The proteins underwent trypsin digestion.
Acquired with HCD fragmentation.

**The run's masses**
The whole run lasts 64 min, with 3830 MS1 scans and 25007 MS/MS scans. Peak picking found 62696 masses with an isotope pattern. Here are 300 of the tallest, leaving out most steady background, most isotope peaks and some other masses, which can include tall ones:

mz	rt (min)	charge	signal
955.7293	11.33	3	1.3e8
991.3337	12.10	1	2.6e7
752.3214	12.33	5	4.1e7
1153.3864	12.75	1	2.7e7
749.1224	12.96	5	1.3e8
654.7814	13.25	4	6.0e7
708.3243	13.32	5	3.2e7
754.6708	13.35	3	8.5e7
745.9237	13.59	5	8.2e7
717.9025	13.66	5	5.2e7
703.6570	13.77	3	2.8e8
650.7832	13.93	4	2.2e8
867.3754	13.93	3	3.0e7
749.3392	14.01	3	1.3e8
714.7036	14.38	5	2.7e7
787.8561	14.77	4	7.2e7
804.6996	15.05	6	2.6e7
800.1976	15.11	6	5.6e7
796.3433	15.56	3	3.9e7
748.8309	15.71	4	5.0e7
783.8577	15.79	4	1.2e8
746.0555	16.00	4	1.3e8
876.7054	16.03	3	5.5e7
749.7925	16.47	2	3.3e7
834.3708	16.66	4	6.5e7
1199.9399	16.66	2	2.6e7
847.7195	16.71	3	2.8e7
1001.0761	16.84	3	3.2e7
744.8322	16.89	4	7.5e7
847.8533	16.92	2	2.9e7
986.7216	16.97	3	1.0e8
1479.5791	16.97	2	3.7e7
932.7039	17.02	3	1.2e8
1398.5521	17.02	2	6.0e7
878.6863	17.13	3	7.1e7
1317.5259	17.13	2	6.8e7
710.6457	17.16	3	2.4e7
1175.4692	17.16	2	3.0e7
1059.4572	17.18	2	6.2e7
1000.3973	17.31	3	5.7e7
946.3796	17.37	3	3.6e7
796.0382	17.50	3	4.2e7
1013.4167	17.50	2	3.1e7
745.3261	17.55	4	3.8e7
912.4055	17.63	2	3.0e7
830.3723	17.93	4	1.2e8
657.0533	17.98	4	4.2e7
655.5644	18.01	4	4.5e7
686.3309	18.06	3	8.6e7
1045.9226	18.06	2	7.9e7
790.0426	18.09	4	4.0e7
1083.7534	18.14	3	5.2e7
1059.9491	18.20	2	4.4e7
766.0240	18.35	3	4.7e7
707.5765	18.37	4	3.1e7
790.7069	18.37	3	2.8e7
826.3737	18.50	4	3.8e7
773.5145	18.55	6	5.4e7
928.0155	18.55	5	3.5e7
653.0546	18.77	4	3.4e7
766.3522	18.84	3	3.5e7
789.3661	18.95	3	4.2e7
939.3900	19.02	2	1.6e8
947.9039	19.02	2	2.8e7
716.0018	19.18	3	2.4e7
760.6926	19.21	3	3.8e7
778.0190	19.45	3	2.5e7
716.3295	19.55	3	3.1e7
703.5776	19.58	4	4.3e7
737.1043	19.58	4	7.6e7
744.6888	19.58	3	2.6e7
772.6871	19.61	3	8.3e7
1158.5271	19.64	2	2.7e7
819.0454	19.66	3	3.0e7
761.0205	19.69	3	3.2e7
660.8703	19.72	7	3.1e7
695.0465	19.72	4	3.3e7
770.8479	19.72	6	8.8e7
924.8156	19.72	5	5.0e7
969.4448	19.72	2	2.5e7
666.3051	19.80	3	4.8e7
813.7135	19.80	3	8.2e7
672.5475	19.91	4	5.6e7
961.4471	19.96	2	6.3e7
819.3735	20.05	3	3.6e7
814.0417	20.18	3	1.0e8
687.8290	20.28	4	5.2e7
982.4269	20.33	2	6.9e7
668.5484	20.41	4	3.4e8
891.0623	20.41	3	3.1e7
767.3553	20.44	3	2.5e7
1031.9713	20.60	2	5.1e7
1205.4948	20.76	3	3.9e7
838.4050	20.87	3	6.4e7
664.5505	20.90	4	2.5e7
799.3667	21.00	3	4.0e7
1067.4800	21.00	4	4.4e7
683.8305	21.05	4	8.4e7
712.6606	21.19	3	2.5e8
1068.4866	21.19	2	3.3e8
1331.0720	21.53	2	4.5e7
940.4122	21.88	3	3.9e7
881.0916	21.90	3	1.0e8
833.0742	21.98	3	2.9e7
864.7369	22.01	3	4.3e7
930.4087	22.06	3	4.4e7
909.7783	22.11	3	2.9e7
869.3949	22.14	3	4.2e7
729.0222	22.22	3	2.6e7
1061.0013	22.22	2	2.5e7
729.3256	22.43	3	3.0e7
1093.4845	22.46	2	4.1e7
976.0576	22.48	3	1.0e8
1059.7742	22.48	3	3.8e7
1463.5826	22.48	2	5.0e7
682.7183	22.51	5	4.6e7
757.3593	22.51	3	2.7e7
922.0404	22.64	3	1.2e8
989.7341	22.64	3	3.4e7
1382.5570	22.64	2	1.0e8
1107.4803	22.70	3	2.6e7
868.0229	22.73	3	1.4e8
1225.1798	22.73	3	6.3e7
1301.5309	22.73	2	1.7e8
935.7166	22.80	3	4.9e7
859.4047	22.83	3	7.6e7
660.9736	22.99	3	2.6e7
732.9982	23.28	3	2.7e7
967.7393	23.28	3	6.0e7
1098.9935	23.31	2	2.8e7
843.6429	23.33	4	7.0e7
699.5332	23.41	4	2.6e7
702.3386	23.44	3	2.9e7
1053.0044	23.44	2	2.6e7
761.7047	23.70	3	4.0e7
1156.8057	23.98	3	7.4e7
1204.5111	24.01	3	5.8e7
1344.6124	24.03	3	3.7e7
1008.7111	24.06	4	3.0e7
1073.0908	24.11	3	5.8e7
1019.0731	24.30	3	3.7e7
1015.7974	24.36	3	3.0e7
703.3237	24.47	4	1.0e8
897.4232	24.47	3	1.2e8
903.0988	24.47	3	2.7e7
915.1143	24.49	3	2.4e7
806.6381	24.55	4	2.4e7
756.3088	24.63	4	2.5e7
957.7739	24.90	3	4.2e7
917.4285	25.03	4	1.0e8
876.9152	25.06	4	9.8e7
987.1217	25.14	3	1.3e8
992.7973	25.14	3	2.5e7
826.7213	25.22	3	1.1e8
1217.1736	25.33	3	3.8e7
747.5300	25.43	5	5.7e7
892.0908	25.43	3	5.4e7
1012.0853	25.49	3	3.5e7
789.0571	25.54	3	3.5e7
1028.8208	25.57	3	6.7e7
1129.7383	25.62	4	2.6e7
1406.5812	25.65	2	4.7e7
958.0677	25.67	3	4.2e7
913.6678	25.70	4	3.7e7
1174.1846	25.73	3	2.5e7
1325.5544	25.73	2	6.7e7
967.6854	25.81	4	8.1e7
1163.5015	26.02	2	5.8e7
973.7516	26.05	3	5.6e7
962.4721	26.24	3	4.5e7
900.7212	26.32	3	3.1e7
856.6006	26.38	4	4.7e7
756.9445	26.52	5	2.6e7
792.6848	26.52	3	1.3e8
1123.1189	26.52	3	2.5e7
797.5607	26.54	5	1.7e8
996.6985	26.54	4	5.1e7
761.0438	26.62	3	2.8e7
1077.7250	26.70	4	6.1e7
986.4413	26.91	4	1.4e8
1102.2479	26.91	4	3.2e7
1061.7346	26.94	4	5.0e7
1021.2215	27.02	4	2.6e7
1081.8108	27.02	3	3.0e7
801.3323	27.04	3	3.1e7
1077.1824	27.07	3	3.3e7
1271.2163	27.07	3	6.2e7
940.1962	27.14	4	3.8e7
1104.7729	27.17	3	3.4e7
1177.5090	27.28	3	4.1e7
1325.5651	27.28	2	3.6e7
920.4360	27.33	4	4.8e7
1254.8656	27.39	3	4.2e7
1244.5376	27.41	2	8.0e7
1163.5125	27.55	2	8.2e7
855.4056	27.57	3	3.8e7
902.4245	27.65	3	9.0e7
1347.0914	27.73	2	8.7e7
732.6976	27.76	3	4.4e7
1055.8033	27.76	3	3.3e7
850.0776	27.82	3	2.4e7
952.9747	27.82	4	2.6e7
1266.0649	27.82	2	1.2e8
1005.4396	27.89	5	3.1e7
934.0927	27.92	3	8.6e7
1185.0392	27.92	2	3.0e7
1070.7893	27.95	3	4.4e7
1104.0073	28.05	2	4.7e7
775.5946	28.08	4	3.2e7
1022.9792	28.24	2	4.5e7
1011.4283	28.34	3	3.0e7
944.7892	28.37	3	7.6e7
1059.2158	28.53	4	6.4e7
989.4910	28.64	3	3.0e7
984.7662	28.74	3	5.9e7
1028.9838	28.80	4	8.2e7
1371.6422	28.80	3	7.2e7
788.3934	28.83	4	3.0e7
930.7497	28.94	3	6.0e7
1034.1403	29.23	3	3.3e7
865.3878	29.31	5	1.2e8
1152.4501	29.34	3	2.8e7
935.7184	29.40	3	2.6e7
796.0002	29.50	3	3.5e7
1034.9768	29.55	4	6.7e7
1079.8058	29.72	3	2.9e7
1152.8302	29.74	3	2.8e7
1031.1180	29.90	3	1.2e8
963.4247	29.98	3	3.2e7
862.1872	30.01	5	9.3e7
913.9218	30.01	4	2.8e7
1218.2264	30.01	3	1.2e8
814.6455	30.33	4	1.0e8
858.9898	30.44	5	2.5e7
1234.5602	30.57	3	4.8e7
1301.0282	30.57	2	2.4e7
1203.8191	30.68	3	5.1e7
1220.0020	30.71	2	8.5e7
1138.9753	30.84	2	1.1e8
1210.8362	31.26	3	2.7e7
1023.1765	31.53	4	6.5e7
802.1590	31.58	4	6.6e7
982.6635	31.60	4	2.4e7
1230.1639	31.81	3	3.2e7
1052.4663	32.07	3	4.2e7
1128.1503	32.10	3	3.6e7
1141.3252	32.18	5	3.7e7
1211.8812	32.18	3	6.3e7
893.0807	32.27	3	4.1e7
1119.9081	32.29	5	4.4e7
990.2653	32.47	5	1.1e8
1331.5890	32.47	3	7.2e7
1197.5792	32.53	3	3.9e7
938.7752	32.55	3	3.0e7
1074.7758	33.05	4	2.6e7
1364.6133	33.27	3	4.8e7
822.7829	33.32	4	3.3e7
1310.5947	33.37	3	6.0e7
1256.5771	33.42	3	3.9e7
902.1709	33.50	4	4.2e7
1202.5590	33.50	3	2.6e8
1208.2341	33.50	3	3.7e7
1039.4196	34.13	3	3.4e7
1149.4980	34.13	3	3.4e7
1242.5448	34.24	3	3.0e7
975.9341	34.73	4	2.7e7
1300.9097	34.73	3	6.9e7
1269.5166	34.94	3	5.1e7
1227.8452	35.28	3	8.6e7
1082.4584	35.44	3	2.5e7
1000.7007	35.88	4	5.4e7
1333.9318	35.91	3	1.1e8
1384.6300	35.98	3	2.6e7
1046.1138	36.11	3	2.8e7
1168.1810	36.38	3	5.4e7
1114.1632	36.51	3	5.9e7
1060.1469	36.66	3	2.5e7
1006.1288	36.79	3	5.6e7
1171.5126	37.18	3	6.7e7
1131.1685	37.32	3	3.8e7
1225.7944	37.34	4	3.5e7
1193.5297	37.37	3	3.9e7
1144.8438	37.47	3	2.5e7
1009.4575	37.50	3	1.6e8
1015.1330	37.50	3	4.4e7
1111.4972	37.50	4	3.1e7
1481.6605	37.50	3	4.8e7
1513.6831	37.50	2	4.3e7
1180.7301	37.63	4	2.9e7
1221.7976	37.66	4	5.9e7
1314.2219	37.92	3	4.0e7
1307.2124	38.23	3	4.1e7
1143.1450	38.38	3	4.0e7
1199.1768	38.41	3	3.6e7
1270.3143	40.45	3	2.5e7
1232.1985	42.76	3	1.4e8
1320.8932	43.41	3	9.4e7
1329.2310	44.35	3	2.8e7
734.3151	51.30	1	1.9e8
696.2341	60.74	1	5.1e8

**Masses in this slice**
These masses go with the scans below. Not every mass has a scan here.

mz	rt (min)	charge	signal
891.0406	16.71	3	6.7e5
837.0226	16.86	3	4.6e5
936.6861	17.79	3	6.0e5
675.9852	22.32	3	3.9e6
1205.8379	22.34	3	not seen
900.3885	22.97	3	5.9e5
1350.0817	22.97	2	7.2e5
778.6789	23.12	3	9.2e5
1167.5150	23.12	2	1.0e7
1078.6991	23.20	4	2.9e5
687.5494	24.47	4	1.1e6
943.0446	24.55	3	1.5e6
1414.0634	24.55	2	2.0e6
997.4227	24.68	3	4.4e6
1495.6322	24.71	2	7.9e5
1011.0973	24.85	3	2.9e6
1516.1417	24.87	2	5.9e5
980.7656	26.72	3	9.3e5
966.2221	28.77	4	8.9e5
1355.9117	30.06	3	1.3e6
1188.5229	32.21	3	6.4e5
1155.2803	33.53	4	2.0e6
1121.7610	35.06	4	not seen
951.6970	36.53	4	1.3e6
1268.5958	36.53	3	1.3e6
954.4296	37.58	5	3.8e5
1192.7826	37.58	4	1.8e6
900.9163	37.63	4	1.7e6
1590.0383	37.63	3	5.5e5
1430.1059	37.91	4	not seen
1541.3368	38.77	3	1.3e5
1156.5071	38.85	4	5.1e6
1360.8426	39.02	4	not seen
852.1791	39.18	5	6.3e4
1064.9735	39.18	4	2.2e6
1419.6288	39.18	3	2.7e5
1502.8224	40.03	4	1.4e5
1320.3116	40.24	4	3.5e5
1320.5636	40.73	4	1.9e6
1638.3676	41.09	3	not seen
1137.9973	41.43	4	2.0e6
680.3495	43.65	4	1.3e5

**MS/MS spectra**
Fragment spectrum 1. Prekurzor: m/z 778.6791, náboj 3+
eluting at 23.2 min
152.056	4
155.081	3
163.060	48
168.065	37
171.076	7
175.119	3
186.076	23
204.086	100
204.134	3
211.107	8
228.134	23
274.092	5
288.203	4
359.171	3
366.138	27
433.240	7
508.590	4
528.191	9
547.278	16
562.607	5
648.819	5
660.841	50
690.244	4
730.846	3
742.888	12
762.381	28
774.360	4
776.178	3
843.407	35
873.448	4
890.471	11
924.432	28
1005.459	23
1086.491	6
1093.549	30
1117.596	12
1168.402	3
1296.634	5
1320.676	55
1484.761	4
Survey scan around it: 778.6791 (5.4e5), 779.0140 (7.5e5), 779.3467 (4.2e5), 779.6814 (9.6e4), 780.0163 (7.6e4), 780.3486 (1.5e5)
Identified fragments:
y2+ +GK: 204.134
y4+ +TQ: 433.240
y8+: 890.471
b2+ +VQ: 228.134
y8-NH3+: 873.448
b2-NH3+: 211.107
ox HexNAc-2H2O: 168.065
ox HexNAc-H2O: 186.076
ox HexNAc: 204.086
ox HexHexNAc: 366.138
Y2+++: 508.590
ox Hex2HexNAc: 528.191
Y3+++: 562.607
Y1++: 660.841
Y2++: 762.381
Y3++: 843.407
Y4++: 924.432
Y5++: 1005.459
Y0+: 1117.596
Y1+: 1320.676
PFN internal: 359.171
Call: VQPFNVTQGK plus an N-glycan near 1216 Da; its composition is open
Chance of being right: 0.90

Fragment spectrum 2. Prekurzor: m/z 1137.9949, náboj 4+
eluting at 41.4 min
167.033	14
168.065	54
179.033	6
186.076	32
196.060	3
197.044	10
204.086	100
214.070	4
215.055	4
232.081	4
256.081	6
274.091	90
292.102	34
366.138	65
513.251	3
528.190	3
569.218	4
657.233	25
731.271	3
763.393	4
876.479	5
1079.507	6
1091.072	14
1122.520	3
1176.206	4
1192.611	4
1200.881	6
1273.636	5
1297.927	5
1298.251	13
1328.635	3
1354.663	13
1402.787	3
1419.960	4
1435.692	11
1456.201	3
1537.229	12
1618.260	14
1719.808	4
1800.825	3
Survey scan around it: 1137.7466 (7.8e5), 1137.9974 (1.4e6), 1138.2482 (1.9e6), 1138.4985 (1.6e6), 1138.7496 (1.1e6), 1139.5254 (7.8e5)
Identified fragments:
y4+: 513.251
y6+ +HL: 763.393
y7+ +L: 876.479
y12+: 1402.787
ox HexNAc-2H2O: 168.065
ox HexNAc-H2O: 186.076
ox HexNAc: 204.086
ox NeuAc-H2O: 274.091
ox NeuAc: 292.102
ox HexHexNAc: 366.138
ox Hex2HexNAc: 528.190
ox HexHexNAcNeuAc: 657.233
Y1++: 1091.072
Y2++: 1192.611
Y3++: 1273.636
Y4++: 1354.663
Y5++: 1435.692
Call: NSFN[Glycan:HexNAc5Hex6NeuAc2]ISNLLVLHLSHNR isolated at M+1
Chance of being right: 0.90

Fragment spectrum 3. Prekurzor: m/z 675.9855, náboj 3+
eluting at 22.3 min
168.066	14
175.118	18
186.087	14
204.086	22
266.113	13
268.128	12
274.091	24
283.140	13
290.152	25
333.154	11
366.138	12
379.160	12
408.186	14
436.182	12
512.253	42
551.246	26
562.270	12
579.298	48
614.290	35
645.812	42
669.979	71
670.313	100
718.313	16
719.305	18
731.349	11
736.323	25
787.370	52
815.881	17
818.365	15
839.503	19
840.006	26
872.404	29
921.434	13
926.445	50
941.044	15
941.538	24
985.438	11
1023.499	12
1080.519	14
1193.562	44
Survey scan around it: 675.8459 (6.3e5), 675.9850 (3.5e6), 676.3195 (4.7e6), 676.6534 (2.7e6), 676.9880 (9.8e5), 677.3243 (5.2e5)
Identified fragments:
y1+ +R: 175.118
y5+: 579.298
y5++: 290.152
y8+ +P[Oxidation]SF: 926.445
y9+ +P: 1023.499
y9++: 512.253
y10+ +G: 1080.519
y11+ +P[Oxidation]: 1193.562
y12++ +P: 645.812
y15++ +P[Oxidation]P[Oxidation]G: 787.370
y16++ +G: 815.881
y17++ +P[Oxidation]: 872.404
y18+++ +P: 614.290
b2+ +QG: 186.087
b3+ +P: 283.140
b8+: 736.323
y5-NH3+: 562.270
b3-NH3+: 266.113
b4-NH3+: 379.160
b5-NH3+: 436.182
b8-H2O+: 718.313
b11-H2O+: 985.438
precursor-H2O+++: 669.979
precursor-NH3+++: 670.313
GPP[Oxidation] internal: 268.128
PP[Oxidation]GP[Oxidation]P[Oxidation]G internal: 551.246
Call: QGPP[Oxidation]GP[Oxidation]P[Oxidation]GPP[Oxidation]GPP[Oxidation]SFP[Oxidation]GPHR
Chance of being right: 0.70

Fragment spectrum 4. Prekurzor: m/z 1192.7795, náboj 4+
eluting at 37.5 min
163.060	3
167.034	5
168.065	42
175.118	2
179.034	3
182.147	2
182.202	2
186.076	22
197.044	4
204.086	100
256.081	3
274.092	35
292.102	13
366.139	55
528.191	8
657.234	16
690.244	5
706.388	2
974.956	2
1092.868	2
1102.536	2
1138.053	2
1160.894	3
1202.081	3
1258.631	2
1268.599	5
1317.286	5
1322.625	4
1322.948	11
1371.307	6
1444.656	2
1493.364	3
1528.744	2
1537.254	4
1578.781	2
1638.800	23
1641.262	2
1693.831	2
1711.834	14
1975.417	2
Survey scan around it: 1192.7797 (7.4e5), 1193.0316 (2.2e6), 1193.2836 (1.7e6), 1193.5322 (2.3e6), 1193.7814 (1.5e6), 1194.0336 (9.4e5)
Identified fragments:
y1+ +R: 175.118
y6+: 706.388
y17++: 974.956
y20++ +GVV: 1102.536
y21++ +A: 1138.053
y22++ +Q: 1202.081
y23++ +L: 1258.631
ox HexNAc-2H2O: 168.065
ox HexNAc-H2O: 186.076
ox HexNAc: 204.086
ox NeuAc-H2O: 274.092
ox NeuAc: 292.102
ox HexHexNAc: 366.139
ox Hex2HexNAc: 528.191
ox HexHexNAcNeuAc: 657.234
Y1+++: 1092.868
Y4+++: 1268.599
Y0++: 1537.254
Y1++: 1638.800
Y1+Fuc++: 1711.834
Call: VN[Glycan:HexNAc3Hex4Fuc1NeuAc1]GTWLQAGVVSWGEGC[Carbamidomethyl]AQPNRPGIYTR
Chance of being right: 0.90

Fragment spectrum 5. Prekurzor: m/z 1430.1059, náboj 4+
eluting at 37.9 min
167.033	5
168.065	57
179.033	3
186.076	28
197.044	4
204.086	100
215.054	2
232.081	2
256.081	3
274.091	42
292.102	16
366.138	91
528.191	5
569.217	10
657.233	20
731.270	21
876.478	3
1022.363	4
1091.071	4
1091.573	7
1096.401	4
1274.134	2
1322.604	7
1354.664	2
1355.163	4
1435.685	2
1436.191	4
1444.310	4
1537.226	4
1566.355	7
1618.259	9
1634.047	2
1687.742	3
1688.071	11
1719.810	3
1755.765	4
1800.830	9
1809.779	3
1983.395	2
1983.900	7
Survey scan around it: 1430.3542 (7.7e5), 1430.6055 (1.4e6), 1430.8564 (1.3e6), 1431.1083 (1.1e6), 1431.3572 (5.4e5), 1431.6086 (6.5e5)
Identified fragments: nothing assigned
Call: no confident match

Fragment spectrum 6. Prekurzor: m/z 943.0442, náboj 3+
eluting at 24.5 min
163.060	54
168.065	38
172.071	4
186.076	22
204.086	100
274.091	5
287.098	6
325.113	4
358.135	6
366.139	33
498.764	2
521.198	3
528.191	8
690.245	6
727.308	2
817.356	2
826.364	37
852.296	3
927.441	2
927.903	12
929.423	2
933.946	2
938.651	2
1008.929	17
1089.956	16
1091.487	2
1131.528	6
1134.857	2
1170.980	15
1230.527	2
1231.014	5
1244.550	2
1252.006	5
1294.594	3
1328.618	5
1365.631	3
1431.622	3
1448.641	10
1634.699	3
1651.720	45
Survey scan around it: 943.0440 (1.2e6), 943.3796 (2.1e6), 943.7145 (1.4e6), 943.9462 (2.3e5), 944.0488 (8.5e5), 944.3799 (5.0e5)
Identified fragments:
b2+ +NG: 172.071
b3+ +D: 287.098
b4+ +A: 358.135
b5+ +Y: 521.198
ox HexNAc-2H2O: 168.065
ox HexNAc-H2O: 186.076
ox HexNAc: 204.086
ox HexHexNAc: 366.139
ox Hex2HexNAc: 528.191
Y1++: 826.364
Y2++: 927.903
Y3++: 1008.929
Y4++: 1089.956
Y5++: 1170.980
Y0+: 1448.641
Y1+: 1651.720
Call: NGDAYGFYNNSVK plus an N-glycan near 1378 Da; its composition is open
Chance of being right: 0.90

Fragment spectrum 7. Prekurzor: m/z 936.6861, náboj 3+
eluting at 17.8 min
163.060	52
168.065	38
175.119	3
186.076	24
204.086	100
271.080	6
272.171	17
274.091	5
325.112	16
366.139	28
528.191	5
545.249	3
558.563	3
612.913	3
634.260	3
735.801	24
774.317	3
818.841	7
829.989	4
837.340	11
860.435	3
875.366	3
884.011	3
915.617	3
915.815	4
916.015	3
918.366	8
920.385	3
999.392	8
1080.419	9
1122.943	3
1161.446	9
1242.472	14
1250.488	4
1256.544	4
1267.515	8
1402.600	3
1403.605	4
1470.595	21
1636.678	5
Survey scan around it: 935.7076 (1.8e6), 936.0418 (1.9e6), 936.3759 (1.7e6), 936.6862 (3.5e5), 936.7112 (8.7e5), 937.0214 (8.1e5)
Identified fragments:
y4+: 545.249
y7+ +GGD: 774.317
y8+ +T: 875.366
ox HexNAc-2H2O: 168.065
ox HexNAc-H2O: 186.076
ox HexNAc: 204.086
ox HexHexNAc: 366.139
ox Hex2HexNAc: 528.191
Y2+++: 558.563
Y0++: 634.260
Y1++: 735.801
Y2++: 837.340
Y3++: 918.366
Y4++: 999.392
Y5++: 1080.419
Y0+: 1267.515
Y1+: 1470.595
Call: MNFTGGDTC[Carbamidomethyl]HK with an N-glycan of about 1541 Da, composition not settled
Chance of being right: 0.90

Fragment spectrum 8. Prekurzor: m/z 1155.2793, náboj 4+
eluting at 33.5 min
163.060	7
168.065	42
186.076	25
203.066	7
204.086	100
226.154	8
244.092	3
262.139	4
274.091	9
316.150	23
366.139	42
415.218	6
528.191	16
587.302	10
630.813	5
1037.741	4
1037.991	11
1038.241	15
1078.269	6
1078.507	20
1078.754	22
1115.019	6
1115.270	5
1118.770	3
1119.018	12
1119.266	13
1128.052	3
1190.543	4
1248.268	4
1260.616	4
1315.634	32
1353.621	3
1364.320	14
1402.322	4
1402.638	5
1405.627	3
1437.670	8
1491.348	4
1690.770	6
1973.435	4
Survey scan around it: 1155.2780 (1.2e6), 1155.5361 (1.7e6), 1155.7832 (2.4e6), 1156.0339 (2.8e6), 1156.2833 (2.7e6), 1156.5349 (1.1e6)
Identified fragments:
y2+ +DK: 262.139
y5+ +PVE: 587.302
b2+ +SD: 203.066
b3+ +L: 316.150
b4+ +V: 415.218
b15+: 1690.770
b20++: 1128.052
ox HexNAc-2H2O: 168.065
ox HexNAc-H2O: 186.076
ox HexNAc: 204.086
ox HexHexNAc: 366.139
ox Hex2HexNAc: 528.191
Y2++++: 1037.741
Y4++++: 1118.770
Y1+++: 1315.634
Y1+Fuc+++: 1364.320
Y4+++: 1491.348
PK internal: 226.154
NE internal: 244.092
Y2++++ isotope: 1037.991
Y2++++ 2nd isotope: 1038.241
Y4++++ isotope: 1119.018
Y4++++ 2nd isotope: 1119.266
Call: SDLVNEEATGQFHVYPELPKPSISSNNSNPVEDK plus an N-glycan near 876 Da; its composition is open
Chance of being right: 0.90

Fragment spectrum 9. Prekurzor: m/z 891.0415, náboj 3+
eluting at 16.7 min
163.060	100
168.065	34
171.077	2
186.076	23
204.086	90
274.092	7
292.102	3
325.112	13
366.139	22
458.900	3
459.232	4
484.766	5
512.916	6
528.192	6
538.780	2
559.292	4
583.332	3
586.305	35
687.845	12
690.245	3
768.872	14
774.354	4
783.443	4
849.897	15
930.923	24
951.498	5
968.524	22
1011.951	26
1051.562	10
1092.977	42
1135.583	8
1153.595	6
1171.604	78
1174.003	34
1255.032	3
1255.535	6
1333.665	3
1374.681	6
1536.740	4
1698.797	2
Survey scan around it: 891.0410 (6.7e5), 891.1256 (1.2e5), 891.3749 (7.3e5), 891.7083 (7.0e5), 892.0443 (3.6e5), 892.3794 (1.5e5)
Identified fragments:
y5+: 583.332
y7+ +SI: 783.443
ox HexNAc-2H2O: 168.065
ox HexNAc-H2O: 186.076
ox HexNAc: 204.086
ox HexHexNAc: 366.139
Y2+++: 458.900
Y0++: 484.766
Y3+++: 512.916
ox Hex2HexNAc: 528.192
Y1++: 586.305
Y2++: 687.845
Y3++: 768.872
Y4++: 849.897
Y5++: 930.923
Y0+: 968.524
Y1+: 1171.604
Y2+: 1374.681
Y3+: 1536.740
Y4+: 1698.797
Y2+++ isotope: 459.232
Call: NASIGLHTR plus an N-glycan near 1703 Da; its composition is open
Chance of being right: 0.90

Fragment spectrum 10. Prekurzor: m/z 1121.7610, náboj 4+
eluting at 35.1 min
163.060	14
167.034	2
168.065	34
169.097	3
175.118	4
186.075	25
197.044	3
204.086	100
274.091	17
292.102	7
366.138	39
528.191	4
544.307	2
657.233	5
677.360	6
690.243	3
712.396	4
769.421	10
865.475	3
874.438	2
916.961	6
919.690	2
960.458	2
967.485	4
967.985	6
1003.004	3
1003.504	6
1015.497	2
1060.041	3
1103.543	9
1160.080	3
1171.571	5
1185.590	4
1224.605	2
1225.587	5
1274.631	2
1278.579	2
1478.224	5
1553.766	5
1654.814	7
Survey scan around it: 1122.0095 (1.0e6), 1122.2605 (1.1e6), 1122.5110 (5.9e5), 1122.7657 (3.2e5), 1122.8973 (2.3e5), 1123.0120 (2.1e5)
Identified fragments: nothing assigned
Call: none found

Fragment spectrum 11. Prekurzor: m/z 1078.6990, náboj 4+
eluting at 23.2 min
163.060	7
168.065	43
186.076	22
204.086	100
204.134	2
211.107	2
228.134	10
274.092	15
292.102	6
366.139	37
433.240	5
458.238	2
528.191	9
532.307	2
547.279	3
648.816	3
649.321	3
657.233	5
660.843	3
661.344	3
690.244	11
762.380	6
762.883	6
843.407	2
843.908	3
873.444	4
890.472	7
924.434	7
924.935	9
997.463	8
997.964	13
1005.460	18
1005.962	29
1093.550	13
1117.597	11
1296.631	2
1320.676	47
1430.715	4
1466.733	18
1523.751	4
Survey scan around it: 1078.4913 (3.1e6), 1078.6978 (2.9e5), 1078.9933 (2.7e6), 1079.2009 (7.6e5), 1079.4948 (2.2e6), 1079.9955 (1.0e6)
Identified fragments:
y2+ +GK: 204.134
y4+ +TQ: 433.240
y5+ +V: 532.307
y8+ +PFN: 890.472
b2+ +VQ: 228.134
y8-NH3+: 873.444
b2-NH3+: 211.107
ox HexNAc-2H2O: 168.065
ox HexNAc-H2O: 186.076
ox HexNAc: 204.086
ox NeuAc-H2O: 274.092
ox NeuAc: 292.102
ox HexHexNAc: 366.139
ox Hex2HexNAc: 528.191
ox HexHexNAcNeuAc: 657.233
Y1++: 660.843
Y2++: 762.380
Y3++: 843.407
Y4++: 924.434
Y5++: 1005.460
Y0+: 1117.597
Y1+: 1320.676
Y1+Fuc+: 1466.733
Y2+: 1523.751
PFNV internal: 458.238
Y1++ isotope: 661.344
Y2++ isotope: 762.883
Y3++ isotope: 843.908
Y4++ isotope: 924.935
Y5++ isotope: 1005.962
Call: VQPFNVTQGK, glycosylated (about 3194 Da of glycan, composition uncertain)
Chance of being right: 0.90

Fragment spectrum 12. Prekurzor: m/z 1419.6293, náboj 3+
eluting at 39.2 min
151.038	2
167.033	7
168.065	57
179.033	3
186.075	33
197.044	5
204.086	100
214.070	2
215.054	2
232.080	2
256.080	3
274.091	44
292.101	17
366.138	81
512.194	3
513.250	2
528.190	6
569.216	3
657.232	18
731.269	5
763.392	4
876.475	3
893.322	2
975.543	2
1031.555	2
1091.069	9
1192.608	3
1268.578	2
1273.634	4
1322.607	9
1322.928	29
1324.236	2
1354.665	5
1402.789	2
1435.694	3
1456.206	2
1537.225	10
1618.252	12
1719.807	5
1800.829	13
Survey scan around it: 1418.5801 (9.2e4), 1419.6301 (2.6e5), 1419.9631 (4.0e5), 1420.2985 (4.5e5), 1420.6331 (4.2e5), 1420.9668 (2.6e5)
Identified fragments:
y4+: 513.250
y6+ +HL: 763.392
y7+ +L: 876.475
y8+ +V: 975.543
y12+: 1402.789
ox HexNAc-2H2O: 168.065
ox HexNAc-H2O: 186.075
ox HexNAc: 204.086
ox NeuAc-H2O: 274.091
ox NeuAc: 292.101
ox HexHexNAc: 366.138
ox Hex2HexNAc: 528.190
ox HexHexNAcNeuAc: 657.232
Y1++: 1091.069
Y2++: 1192.608
Y3++: 1273.634
Y4++: 1354.665
Y5++: 1435.694
Call: NSFNISNLLVLHLSHNR plus an N-glycan near 2279 Da; its composition is open
Chance of being right: 0.90

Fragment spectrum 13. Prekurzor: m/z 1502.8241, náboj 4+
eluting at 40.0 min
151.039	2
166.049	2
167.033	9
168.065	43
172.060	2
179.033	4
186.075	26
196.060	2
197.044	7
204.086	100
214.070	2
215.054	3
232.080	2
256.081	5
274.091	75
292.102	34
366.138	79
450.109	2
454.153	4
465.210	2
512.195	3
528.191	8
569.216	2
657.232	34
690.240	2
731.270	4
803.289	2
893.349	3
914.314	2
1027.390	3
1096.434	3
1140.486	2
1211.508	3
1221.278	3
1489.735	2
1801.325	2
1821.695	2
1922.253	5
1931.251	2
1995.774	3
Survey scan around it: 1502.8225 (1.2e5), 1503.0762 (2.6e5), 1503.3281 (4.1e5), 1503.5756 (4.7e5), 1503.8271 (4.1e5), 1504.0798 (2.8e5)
Identified fragments: nothing assigned
Call: no confident match

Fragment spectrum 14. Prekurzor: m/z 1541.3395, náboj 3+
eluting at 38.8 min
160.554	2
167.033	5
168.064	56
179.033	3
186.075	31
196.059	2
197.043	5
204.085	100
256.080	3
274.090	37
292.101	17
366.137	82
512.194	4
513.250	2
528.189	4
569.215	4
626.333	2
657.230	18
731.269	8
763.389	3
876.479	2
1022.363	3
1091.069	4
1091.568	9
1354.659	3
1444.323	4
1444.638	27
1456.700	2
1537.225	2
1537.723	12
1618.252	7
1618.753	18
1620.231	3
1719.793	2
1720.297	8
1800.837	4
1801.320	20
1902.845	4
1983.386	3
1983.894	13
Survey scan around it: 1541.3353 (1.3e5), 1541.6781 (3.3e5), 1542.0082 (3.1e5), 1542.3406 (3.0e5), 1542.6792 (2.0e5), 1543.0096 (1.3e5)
Identified fragments:
y4+: 513.250
y5+ +L: 626.333
y6+ +H: 763.389
y7+ +L: 876.479
ox HexNAc-2H2O: 168.064
ox HexNAc-H2O: 186.075
ox HexNAc: 204.085
ox NeuAc-H2O: 274.090
ox NeuAc: 292.101
ox HexHexNAc: 366.137
ox HexHexNAcFuc: 512.194
ox Hex2HexNAc: 528.189
ox HexHexNAcNeuAc: 657.230
Y1++: 1091.069
Y4++: 1354.659
Y1++ isotope: 1091.568
Call: NSFN[Glycan:HexNAc4Hex5Fuc1NeuAc3]ISNLLVLHLSHNR isolated at M+2
Chance of being right: 0.90

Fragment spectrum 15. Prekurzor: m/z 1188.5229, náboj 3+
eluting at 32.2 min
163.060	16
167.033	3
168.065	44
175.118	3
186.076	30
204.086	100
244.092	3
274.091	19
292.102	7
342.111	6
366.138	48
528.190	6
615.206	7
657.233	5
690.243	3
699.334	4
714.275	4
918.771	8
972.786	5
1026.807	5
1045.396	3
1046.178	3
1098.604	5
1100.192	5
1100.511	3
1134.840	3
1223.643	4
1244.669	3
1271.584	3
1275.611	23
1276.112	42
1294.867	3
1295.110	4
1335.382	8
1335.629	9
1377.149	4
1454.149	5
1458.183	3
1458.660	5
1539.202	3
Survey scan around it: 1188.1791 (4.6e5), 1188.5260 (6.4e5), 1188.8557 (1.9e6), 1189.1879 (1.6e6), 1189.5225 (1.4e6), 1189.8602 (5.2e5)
Identified fragments: nothing assigned
Call: no peptide assigned

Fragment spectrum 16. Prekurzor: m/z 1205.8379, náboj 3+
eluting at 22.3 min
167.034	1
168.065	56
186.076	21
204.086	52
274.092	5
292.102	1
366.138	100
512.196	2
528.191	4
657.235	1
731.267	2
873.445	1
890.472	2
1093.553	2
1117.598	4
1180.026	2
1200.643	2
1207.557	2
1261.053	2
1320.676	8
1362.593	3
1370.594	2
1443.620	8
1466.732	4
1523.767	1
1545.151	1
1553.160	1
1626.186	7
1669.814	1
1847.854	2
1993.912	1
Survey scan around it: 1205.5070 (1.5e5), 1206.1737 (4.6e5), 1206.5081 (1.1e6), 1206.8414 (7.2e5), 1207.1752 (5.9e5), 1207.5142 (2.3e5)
Identified fragments: nothing assigned
Call: no confident match

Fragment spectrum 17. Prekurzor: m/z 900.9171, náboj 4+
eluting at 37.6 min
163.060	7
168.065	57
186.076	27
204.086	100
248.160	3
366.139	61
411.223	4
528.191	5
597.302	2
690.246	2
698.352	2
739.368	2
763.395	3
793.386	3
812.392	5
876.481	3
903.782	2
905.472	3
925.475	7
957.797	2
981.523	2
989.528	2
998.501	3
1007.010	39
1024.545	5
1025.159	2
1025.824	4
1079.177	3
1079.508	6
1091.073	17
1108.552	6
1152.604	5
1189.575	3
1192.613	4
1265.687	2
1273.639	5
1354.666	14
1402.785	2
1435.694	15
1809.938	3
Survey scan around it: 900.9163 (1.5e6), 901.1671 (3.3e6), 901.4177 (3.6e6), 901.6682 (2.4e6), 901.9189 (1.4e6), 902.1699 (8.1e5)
Identified fragments: nothing assigned
Call: unknown

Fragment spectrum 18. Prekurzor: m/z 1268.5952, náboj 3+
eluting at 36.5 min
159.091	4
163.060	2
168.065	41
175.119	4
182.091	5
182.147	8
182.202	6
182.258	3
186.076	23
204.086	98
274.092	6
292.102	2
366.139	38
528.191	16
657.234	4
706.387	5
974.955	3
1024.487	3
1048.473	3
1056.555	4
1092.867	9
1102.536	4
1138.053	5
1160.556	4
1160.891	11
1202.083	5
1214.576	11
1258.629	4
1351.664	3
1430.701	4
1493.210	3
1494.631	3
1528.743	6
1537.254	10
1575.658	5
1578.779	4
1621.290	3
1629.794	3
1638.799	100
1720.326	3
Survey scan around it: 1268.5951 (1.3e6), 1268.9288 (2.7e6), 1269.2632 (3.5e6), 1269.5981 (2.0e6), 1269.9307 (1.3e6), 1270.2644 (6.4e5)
Identified fragments:
y1+ +R: 175.119
y6+: 706.387
y17++: 974.955
y18++ +V: 1024.487
y20++ +GV: 1102.536
y21++ +A: 1138.053
y22++ +Q: 1202.083
y23++ +L: 1258.629
y24++ +W: 1351.664
y26++ +GT: 1430.701
y9-NH3+: 1056.555
ox HexNAc-2H2O: 168.065
ox HexNAc-H2O: 186.076
ox HexNAc: 204.086
ox HexHexNAc: 366.139
ox Hex2HexNAc: 528.191
Y1+++: 1092.867
Y2+++: 1160.556
Y3+++: 1214.576
Y0++: 1537.254
Y1++: 1638.799
Imm-W: 159.091
Y2+++ isotope: 1160.891
Call: VNGTWLQAGVVSWGEGC[Carbamidomethyl]AQPNRPGIYTR carrying about 730 Da of N-glycan of unsettled composition
Chance of being right: 0.90

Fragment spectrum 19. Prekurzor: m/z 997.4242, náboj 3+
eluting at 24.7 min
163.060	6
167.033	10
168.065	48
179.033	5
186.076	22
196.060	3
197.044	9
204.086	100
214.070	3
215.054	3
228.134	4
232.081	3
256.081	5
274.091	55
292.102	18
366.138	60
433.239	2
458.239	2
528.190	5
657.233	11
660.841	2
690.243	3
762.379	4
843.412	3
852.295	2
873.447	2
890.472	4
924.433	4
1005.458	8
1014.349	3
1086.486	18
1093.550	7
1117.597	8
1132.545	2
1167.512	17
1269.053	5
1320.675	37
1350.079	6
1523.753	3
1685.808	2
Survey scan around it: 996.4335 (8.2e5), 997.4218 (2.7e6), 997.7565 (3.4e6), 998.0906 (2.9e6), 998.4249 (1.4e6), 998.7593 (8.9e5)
Identified fragments:
y4+: 433.239
y8+: 890.472
b2+ +VQ: 228.134
y8-NH3+: 873.447
ox HexNAc-2H2O: 168.065
ox HexNAc-H2O: 186.076
ox HexNAc: 204.086
ox NeuAc-H2O: 274.091
ox NeuAc: 292.102
ox HexHexNAc: 366.138
ox Hex2HexNAc: 528.190
ox HexHexNAcNeuAc: 657.233
Y1++: 660.841
Y2++: 762.379
Y3++: 843.412
Y4++: 924.433
Y5++: 1005.458
Y0+: 1117.597
Y1+: 1320.675
Y2+: 1523.753
Y3+: 1685.808
PFNV internal: 458.239
Call: VQPFN[Glycan:HexNAc3Hex6NeuAc1]VTQGK
Chance of being right: 0.90

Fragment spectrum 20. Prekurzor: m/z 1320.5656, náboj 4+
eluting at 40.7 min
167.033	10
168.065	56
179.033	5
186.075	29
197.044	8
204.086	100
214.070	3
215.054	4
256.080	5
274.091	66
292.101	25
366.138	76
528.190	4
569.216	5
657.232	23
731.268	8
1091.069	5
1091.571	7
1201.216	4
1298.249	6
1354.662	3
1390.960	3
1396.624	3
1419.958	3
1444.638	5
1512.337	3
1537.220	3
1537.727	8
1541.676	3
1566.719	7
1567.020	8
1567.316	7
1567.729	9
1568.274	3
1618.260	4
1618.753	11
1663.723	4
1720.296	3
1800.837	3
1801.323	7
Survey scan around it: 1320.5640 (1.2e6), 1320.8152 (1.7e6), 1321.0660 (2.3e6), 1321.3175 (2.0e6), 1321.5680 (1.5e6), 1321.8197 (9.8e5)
Identified fragments: nothing assigned
Call: unknown

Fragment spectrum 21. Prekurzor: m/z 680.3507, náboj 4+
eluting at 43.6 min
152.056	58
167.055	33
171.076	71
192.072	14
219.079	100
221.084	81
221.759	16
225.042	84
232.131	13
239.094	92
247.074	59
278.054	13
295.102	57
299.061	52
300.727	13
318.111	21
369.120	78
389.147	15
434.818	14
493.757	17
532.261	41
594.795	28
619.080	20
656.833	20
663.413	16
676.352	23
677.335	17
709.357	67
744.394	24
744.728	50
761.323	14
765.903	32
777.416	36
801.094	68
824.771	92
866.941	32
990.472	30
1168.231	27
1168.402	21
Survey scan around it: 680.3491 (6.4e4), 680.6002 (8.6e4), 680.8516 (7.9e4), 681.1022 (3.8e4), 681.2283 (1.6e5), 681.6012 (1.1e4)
Identified fragments:
y4+: 532.261
y6+ +ND: 761.323
y8+ +TK: 990.472
y13++: 709.357
y14++ +L: 765.903
y16++ +MA: 866.941
y20+++: 744.394
y21+++ +V: 777.416
y22+++ +A: 801.094
y23+++ +A: 824.771
b2+ +DM: 247.074
b3+ +A: 318.111
b4+ +A: 389.147
b9++: 493.757
b11++ +MA: 594.795
a2+: 219.079
y20+++ isotope: 744.728
Call: DMAAVQRTLMALGSLAVTKNDGHYR
Chance of being right: 0.90

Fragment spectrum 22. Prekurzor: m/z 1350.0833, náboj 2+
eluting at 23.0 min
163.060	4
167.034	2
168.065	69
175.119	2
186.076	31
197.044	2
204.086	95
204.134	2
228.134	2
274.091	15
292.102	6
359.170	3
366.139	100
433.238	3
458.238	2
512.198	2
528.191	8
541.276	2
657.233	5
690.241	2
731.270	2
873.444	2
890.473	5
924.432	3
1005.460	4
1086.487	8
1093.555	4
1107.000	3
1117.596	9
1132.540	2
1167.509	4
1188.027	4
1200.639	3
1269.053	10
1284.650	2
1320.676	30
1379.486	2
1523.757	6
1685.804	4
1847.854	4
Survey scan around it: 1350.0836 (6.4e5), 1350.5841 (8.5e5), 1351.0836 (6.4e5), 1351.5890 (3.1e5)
Identified fragments:
y2+ +GK: 204.134
y4+ +TQ: 433.238
y8+: 890.473
b2+ +VQ: 228.134
y8-NH3+: 873.444
ox HexNAc-2H2O: 168.065
ox HexNAc-H2O: 186.076
ox HexNAc: 204.086
ox HexHexNAc: 366.139
ox Hex2HexNAc: 528.191
Y4++: 924.432
Y5++: 1005.460
Y0+: 1117.596
Y1+: 1320.676
Y2+: 1523.757
Y3+: 1685.804
Y4+: 1847.854
PFN internal: 359.170
PFNV internal: 458.238
Call: VQPFNVTQGK, glycosylated (about 1582 Da of glycan, composition uncertain)
Chance of being right: 0.90

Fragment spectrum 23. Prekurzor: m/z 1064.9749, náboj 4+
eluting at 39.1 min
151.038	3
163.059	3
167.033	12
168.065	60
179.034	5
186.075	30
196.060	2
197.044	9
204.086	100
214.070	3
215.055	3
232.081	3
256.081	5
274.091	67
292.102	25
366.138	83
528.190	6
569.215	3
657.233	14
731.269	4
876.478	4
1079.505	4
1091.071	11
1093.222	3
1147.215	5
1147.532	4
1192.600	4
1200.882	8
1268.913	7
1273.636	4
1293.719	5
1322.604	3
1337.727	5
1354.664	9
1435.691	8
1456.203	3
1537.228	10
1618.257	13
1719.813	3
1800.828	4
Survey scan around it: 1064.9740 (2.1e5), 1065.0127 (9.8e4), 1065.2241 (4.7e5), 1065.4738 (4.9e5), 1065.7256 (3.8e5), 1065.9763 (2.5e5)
Identified fragments: nothing assigned
Call: unidentified

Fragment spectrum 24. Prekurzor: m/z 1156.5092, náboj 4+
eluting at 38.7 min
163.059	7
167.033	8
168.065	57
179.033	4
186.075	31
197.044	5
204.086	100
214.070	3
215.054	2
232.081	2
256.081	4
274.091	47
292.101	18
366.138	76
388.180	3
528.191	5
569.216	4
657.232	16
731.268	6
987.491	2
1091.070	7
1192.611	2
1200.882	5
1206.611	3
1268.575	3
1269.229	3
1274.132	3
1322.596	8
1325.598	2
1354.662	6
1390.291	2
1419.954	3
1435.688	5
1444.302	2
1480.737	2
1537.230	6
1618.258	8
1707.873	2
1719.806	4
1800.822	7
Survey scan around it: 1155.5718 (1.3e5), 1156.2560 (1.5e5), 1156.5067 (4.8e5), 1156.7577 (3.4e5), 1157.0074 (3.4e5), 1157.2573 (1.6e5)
Identified fragments: nothing assigned
Call: no reliable match

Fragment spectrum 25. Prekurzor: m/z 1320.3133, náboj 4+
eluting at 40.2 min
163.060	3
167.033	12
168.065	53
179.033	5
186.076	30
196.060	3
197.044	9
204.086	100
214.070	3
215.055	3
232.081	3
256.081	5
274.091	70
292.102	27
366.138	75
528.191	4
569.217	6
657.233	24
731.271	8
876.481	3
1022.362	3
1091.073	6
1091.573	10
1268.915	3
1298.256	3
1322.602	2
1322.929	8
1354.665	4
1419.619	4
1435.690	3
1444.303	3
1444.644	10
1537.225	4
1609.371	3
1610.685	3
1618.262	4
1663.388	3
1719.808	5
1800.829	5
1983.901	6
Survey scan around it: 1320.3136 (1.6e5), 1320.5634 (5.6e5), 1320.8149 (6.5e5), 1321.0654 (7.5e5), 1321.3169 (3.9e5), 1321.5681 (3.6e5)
Identified fragments: nothing assigned
Call: none found

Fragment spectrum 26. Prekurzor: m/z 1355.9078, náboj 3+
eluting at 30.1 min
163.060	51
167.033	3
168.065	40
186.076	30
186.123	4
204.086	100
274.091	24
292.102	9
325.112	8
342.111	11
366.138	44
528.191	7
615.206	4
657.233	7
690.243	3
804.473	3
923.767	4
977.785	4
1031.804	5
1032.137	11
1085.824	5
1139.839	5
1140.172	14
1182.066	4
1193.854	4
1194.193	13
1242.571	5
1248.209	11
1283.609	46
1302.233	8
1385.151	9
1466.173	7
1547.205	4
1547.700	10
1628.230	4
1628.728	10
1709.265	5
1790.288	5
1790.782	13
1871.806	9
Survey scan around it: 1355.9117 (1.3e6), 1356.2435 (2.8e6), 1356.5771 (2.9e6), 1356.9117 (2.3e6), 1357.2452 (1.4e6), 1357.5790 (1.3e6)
Identified fragments: nothing assigned
Call: unassigned

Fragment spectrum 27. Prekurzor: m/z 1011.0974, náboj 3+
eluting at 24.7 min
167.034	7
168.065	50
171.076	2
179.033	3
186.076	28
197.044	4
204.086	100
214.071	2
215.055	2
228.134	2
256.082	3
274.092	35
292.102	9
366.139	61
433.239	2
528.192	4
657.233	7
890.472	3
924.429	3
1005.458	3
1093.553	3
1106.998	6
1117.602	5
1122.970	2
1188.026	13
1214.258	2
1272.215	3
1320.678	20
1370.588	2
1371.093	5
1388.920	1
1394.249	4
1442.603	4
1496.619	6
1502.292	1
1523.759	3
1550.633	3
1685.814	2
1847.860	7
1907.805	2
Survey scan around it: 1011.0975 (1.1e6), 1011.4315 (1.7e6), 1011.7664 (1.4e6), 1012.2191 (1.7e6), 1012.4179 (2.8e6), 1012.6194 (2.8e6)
Identified fragments:
y4+: 433.239
y8+: 890.472
b2+ +VQ: 228.134
ox HexNAc-2H2O: 168.065
ox HexNAc-H2O: 186.076
ox HexNAc: 204.086
ox NeuAc-H2O: 274.092
ox NeuAc: 292.102
ox HexHexNAc: 366.139
ox Hex2HexNAc: 528.192
ox HexHexNAcNeuAc: 657.233
Y4++: 924.429
Y5++: 1005.458
Y0+: 1117.602
Y1+: 1320.678
Y2+: 1523.759
Y3+: 1685.814
Y4+: 1847.860
Call: VQPFN[Glycan:HexNAc4Hex5NeuAc1]VTQGK
Chance of being right: 0.90

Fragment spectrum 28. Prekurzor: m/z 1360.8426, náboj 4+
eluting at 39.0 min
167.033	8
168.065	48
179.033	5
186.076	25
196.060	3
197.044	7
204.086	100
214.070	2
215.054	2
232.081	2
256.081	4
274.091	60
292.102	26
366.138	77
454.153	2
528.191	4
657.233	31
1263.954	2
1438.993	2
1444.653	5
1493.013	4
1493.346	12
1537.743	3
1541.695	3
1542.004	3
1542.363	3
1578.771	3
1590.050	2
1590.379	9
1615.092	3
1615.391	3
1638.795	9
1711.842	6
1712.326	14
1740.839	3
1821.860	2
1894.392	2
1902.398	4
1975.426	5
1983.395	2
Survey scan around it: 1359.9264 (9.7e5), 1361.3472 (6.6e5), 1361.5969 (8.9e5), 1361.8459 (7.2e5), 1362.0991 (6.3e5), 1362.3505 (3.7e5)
Identified fragments: nothing assigned
Call: no peptide assigned

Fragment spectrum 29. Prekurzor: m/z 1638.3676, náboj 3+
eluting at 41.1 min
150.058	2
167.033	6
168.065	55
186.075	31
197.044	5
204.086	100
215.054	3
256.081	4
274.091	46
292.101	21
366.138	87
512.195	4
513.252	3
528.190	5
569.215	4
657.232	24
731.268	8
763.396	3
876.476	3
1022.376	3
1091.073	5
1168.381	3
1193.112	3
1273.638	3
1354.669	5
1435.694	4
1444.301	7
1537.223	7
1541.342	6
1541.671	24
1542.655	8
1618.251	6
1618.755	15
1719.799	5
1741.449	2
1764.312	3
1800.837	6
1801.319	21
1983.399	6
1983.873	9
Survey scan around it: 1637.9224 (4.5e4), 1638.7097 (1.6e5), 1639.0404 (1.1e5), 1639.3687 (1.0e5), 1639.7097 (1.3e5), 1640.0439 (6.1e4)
Identified fragments: nothing assigned
Call: no confident match

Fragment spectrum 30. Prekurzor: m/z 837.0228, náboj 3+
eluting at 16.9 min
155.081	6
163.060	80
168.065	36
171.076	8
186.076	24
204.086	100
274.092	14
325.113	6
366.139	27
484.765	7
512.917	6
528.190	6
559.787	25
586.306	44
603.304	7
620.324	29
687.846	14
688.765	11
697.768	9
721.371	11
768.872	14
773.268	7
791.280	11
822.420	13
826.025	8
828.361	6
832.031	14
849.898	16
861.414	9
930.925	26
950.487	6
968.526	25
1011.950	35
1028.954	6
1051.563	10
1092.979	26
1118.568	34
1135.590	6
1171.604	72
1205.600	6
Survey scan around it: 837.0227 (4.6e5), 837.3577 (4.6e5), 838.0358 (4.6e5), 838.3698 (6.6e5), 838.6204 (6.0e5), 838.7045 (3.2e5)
Identified fragments: nothing assigned
Call: no peptide assigned

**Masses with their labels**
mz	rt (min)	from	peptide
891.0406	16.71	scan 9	NASIGLHTR plus an N-glycan near 1703 Da; its composition is open
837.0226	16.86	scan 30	unassigned
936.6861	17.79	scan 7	MNFTGGDTC[Carbamidomethyl]HK carrying about 1541 Da of N-glycan of unsettled composition
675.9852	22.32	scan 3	QGPP[Oxidation]GP[Oxidation]P[Oxidation]GPP[Oxidation]GPP[Oxidation]SFP[Oxidation]GPHR (uncertain)
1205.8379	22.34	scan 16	unassigned
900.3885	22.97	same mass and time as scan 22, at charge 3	VQPFNVTQGK plus an N-glycan near 1582 Da; its composition is open
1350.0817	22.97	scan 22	VQPFNVTQGK, glycosylated (about 1582 Da of glycan, composition uncertain)
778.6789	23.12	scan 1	VQPFNVTQGK with an N-glycan of about 1216 Da, composition not settled
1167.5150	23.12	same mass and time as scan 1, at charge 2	VQPFNVTQGK with an N-glycan of about 1216 Da, composition not settled
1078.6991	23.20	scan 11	VQPFNVTQGK plus an N-glycan near 3194 Da; its composition is open
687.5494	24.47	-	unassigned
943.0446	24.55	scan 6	NGDAYGFYNNSVK plus an N-glycan near 1378 Da; its composition is open
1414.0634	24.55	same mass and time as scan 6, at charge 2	NGDAYGFYNNSVK, glycosylated (about 1378 Da of glycan, composition uncertain)
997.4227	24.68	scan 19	VQPFN[Glycan:HexNAc3Hex6NeuAc1]VTQGK
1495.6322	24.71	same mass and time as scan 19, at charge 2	VQPFN[Glycan:HexNAc3Hex6NeuAc1]VTQGK
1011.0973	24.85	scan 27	VQPFN[Glycan:HexNAc4Hex5NeuAc1]VTQGK
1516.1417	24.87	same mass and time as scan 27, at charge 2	VQPFN[Glycan:HexNAc4Hex5NeuAc1]VTQGK
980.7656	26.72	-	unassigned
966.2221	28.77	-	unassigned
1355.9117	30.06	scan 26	unassigned
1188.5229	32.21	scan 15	unassigned
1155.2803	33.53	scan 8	SDLVNEEATGQFHVYPELPKPSISSNNSNPVEDK plus an N-glycan near 876 Da; its composition is open
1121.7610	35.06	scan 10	unassigned
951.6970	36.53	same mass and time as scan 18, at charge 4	VNGTWLQAGVVSWGEGC[Carbamidomethyl]AQPNRPGIYTR carrying about 730 Da of N-glycan of unsettled composition
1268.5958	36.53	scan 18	VNGTWLQAGVVSWGEGC[Carbamidomethyl]AQPNRPGIYTR with an N-glycan of about 730 Da, composition not settled
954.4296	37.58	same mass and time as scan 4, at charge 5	VN[Glycan:HexNAc3Hex4Fuc1NeuAc1]GTWLQAGVVSWGEGC[Carbamidomethyl]AQPNRPGIYTR
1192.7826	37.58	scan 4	VN[Glycan:HexNAc3Hex4Fuc1NeuAc1]GTWLQAGVVSWGEGC[Carbamidomethyl]AQPNRPGIYTR
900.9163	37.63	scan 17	unassigned
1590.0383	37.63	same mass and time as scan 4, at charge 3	VN[Glycan:HexNAc3Hex4Fuc1NeuAc1]GTWLQAGVVSWGEGC[Carbamidomethyl]AQPNRPGIYTR
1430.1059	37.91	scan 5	unassigned
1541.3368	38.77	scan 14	NSFN[Glycan:HexNAc4Hex5Fuc1NeuAc3]ISNLLVLHLSHNR isolated at M+2
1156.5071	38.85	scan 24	unassigned
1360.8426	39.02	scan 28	unassigned
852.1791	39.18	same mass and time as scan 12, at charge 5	NSFNISNLLVLHLSHNR, glycosylated (about 2279 Da of glycan, composition uncertain)
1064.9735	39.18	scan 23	unassigned
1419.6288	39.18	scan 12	NSFNISNLLVLHLSHNR, glycosylated (about 2279 Da of glycan, composition uncertain)
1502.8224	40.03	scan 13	unassigned
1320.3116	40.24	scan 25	unassigned
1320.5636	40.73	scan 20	unassigned
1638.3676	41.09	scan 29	unassigned
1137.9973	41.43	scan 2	NSFN[Glycan:HexNAc5Hex6NeuAc2]ISNLLVLHLSHNR isolated at M+1
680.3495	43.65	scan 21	DMAAVQRTLMALGSLAVTKNDGHYR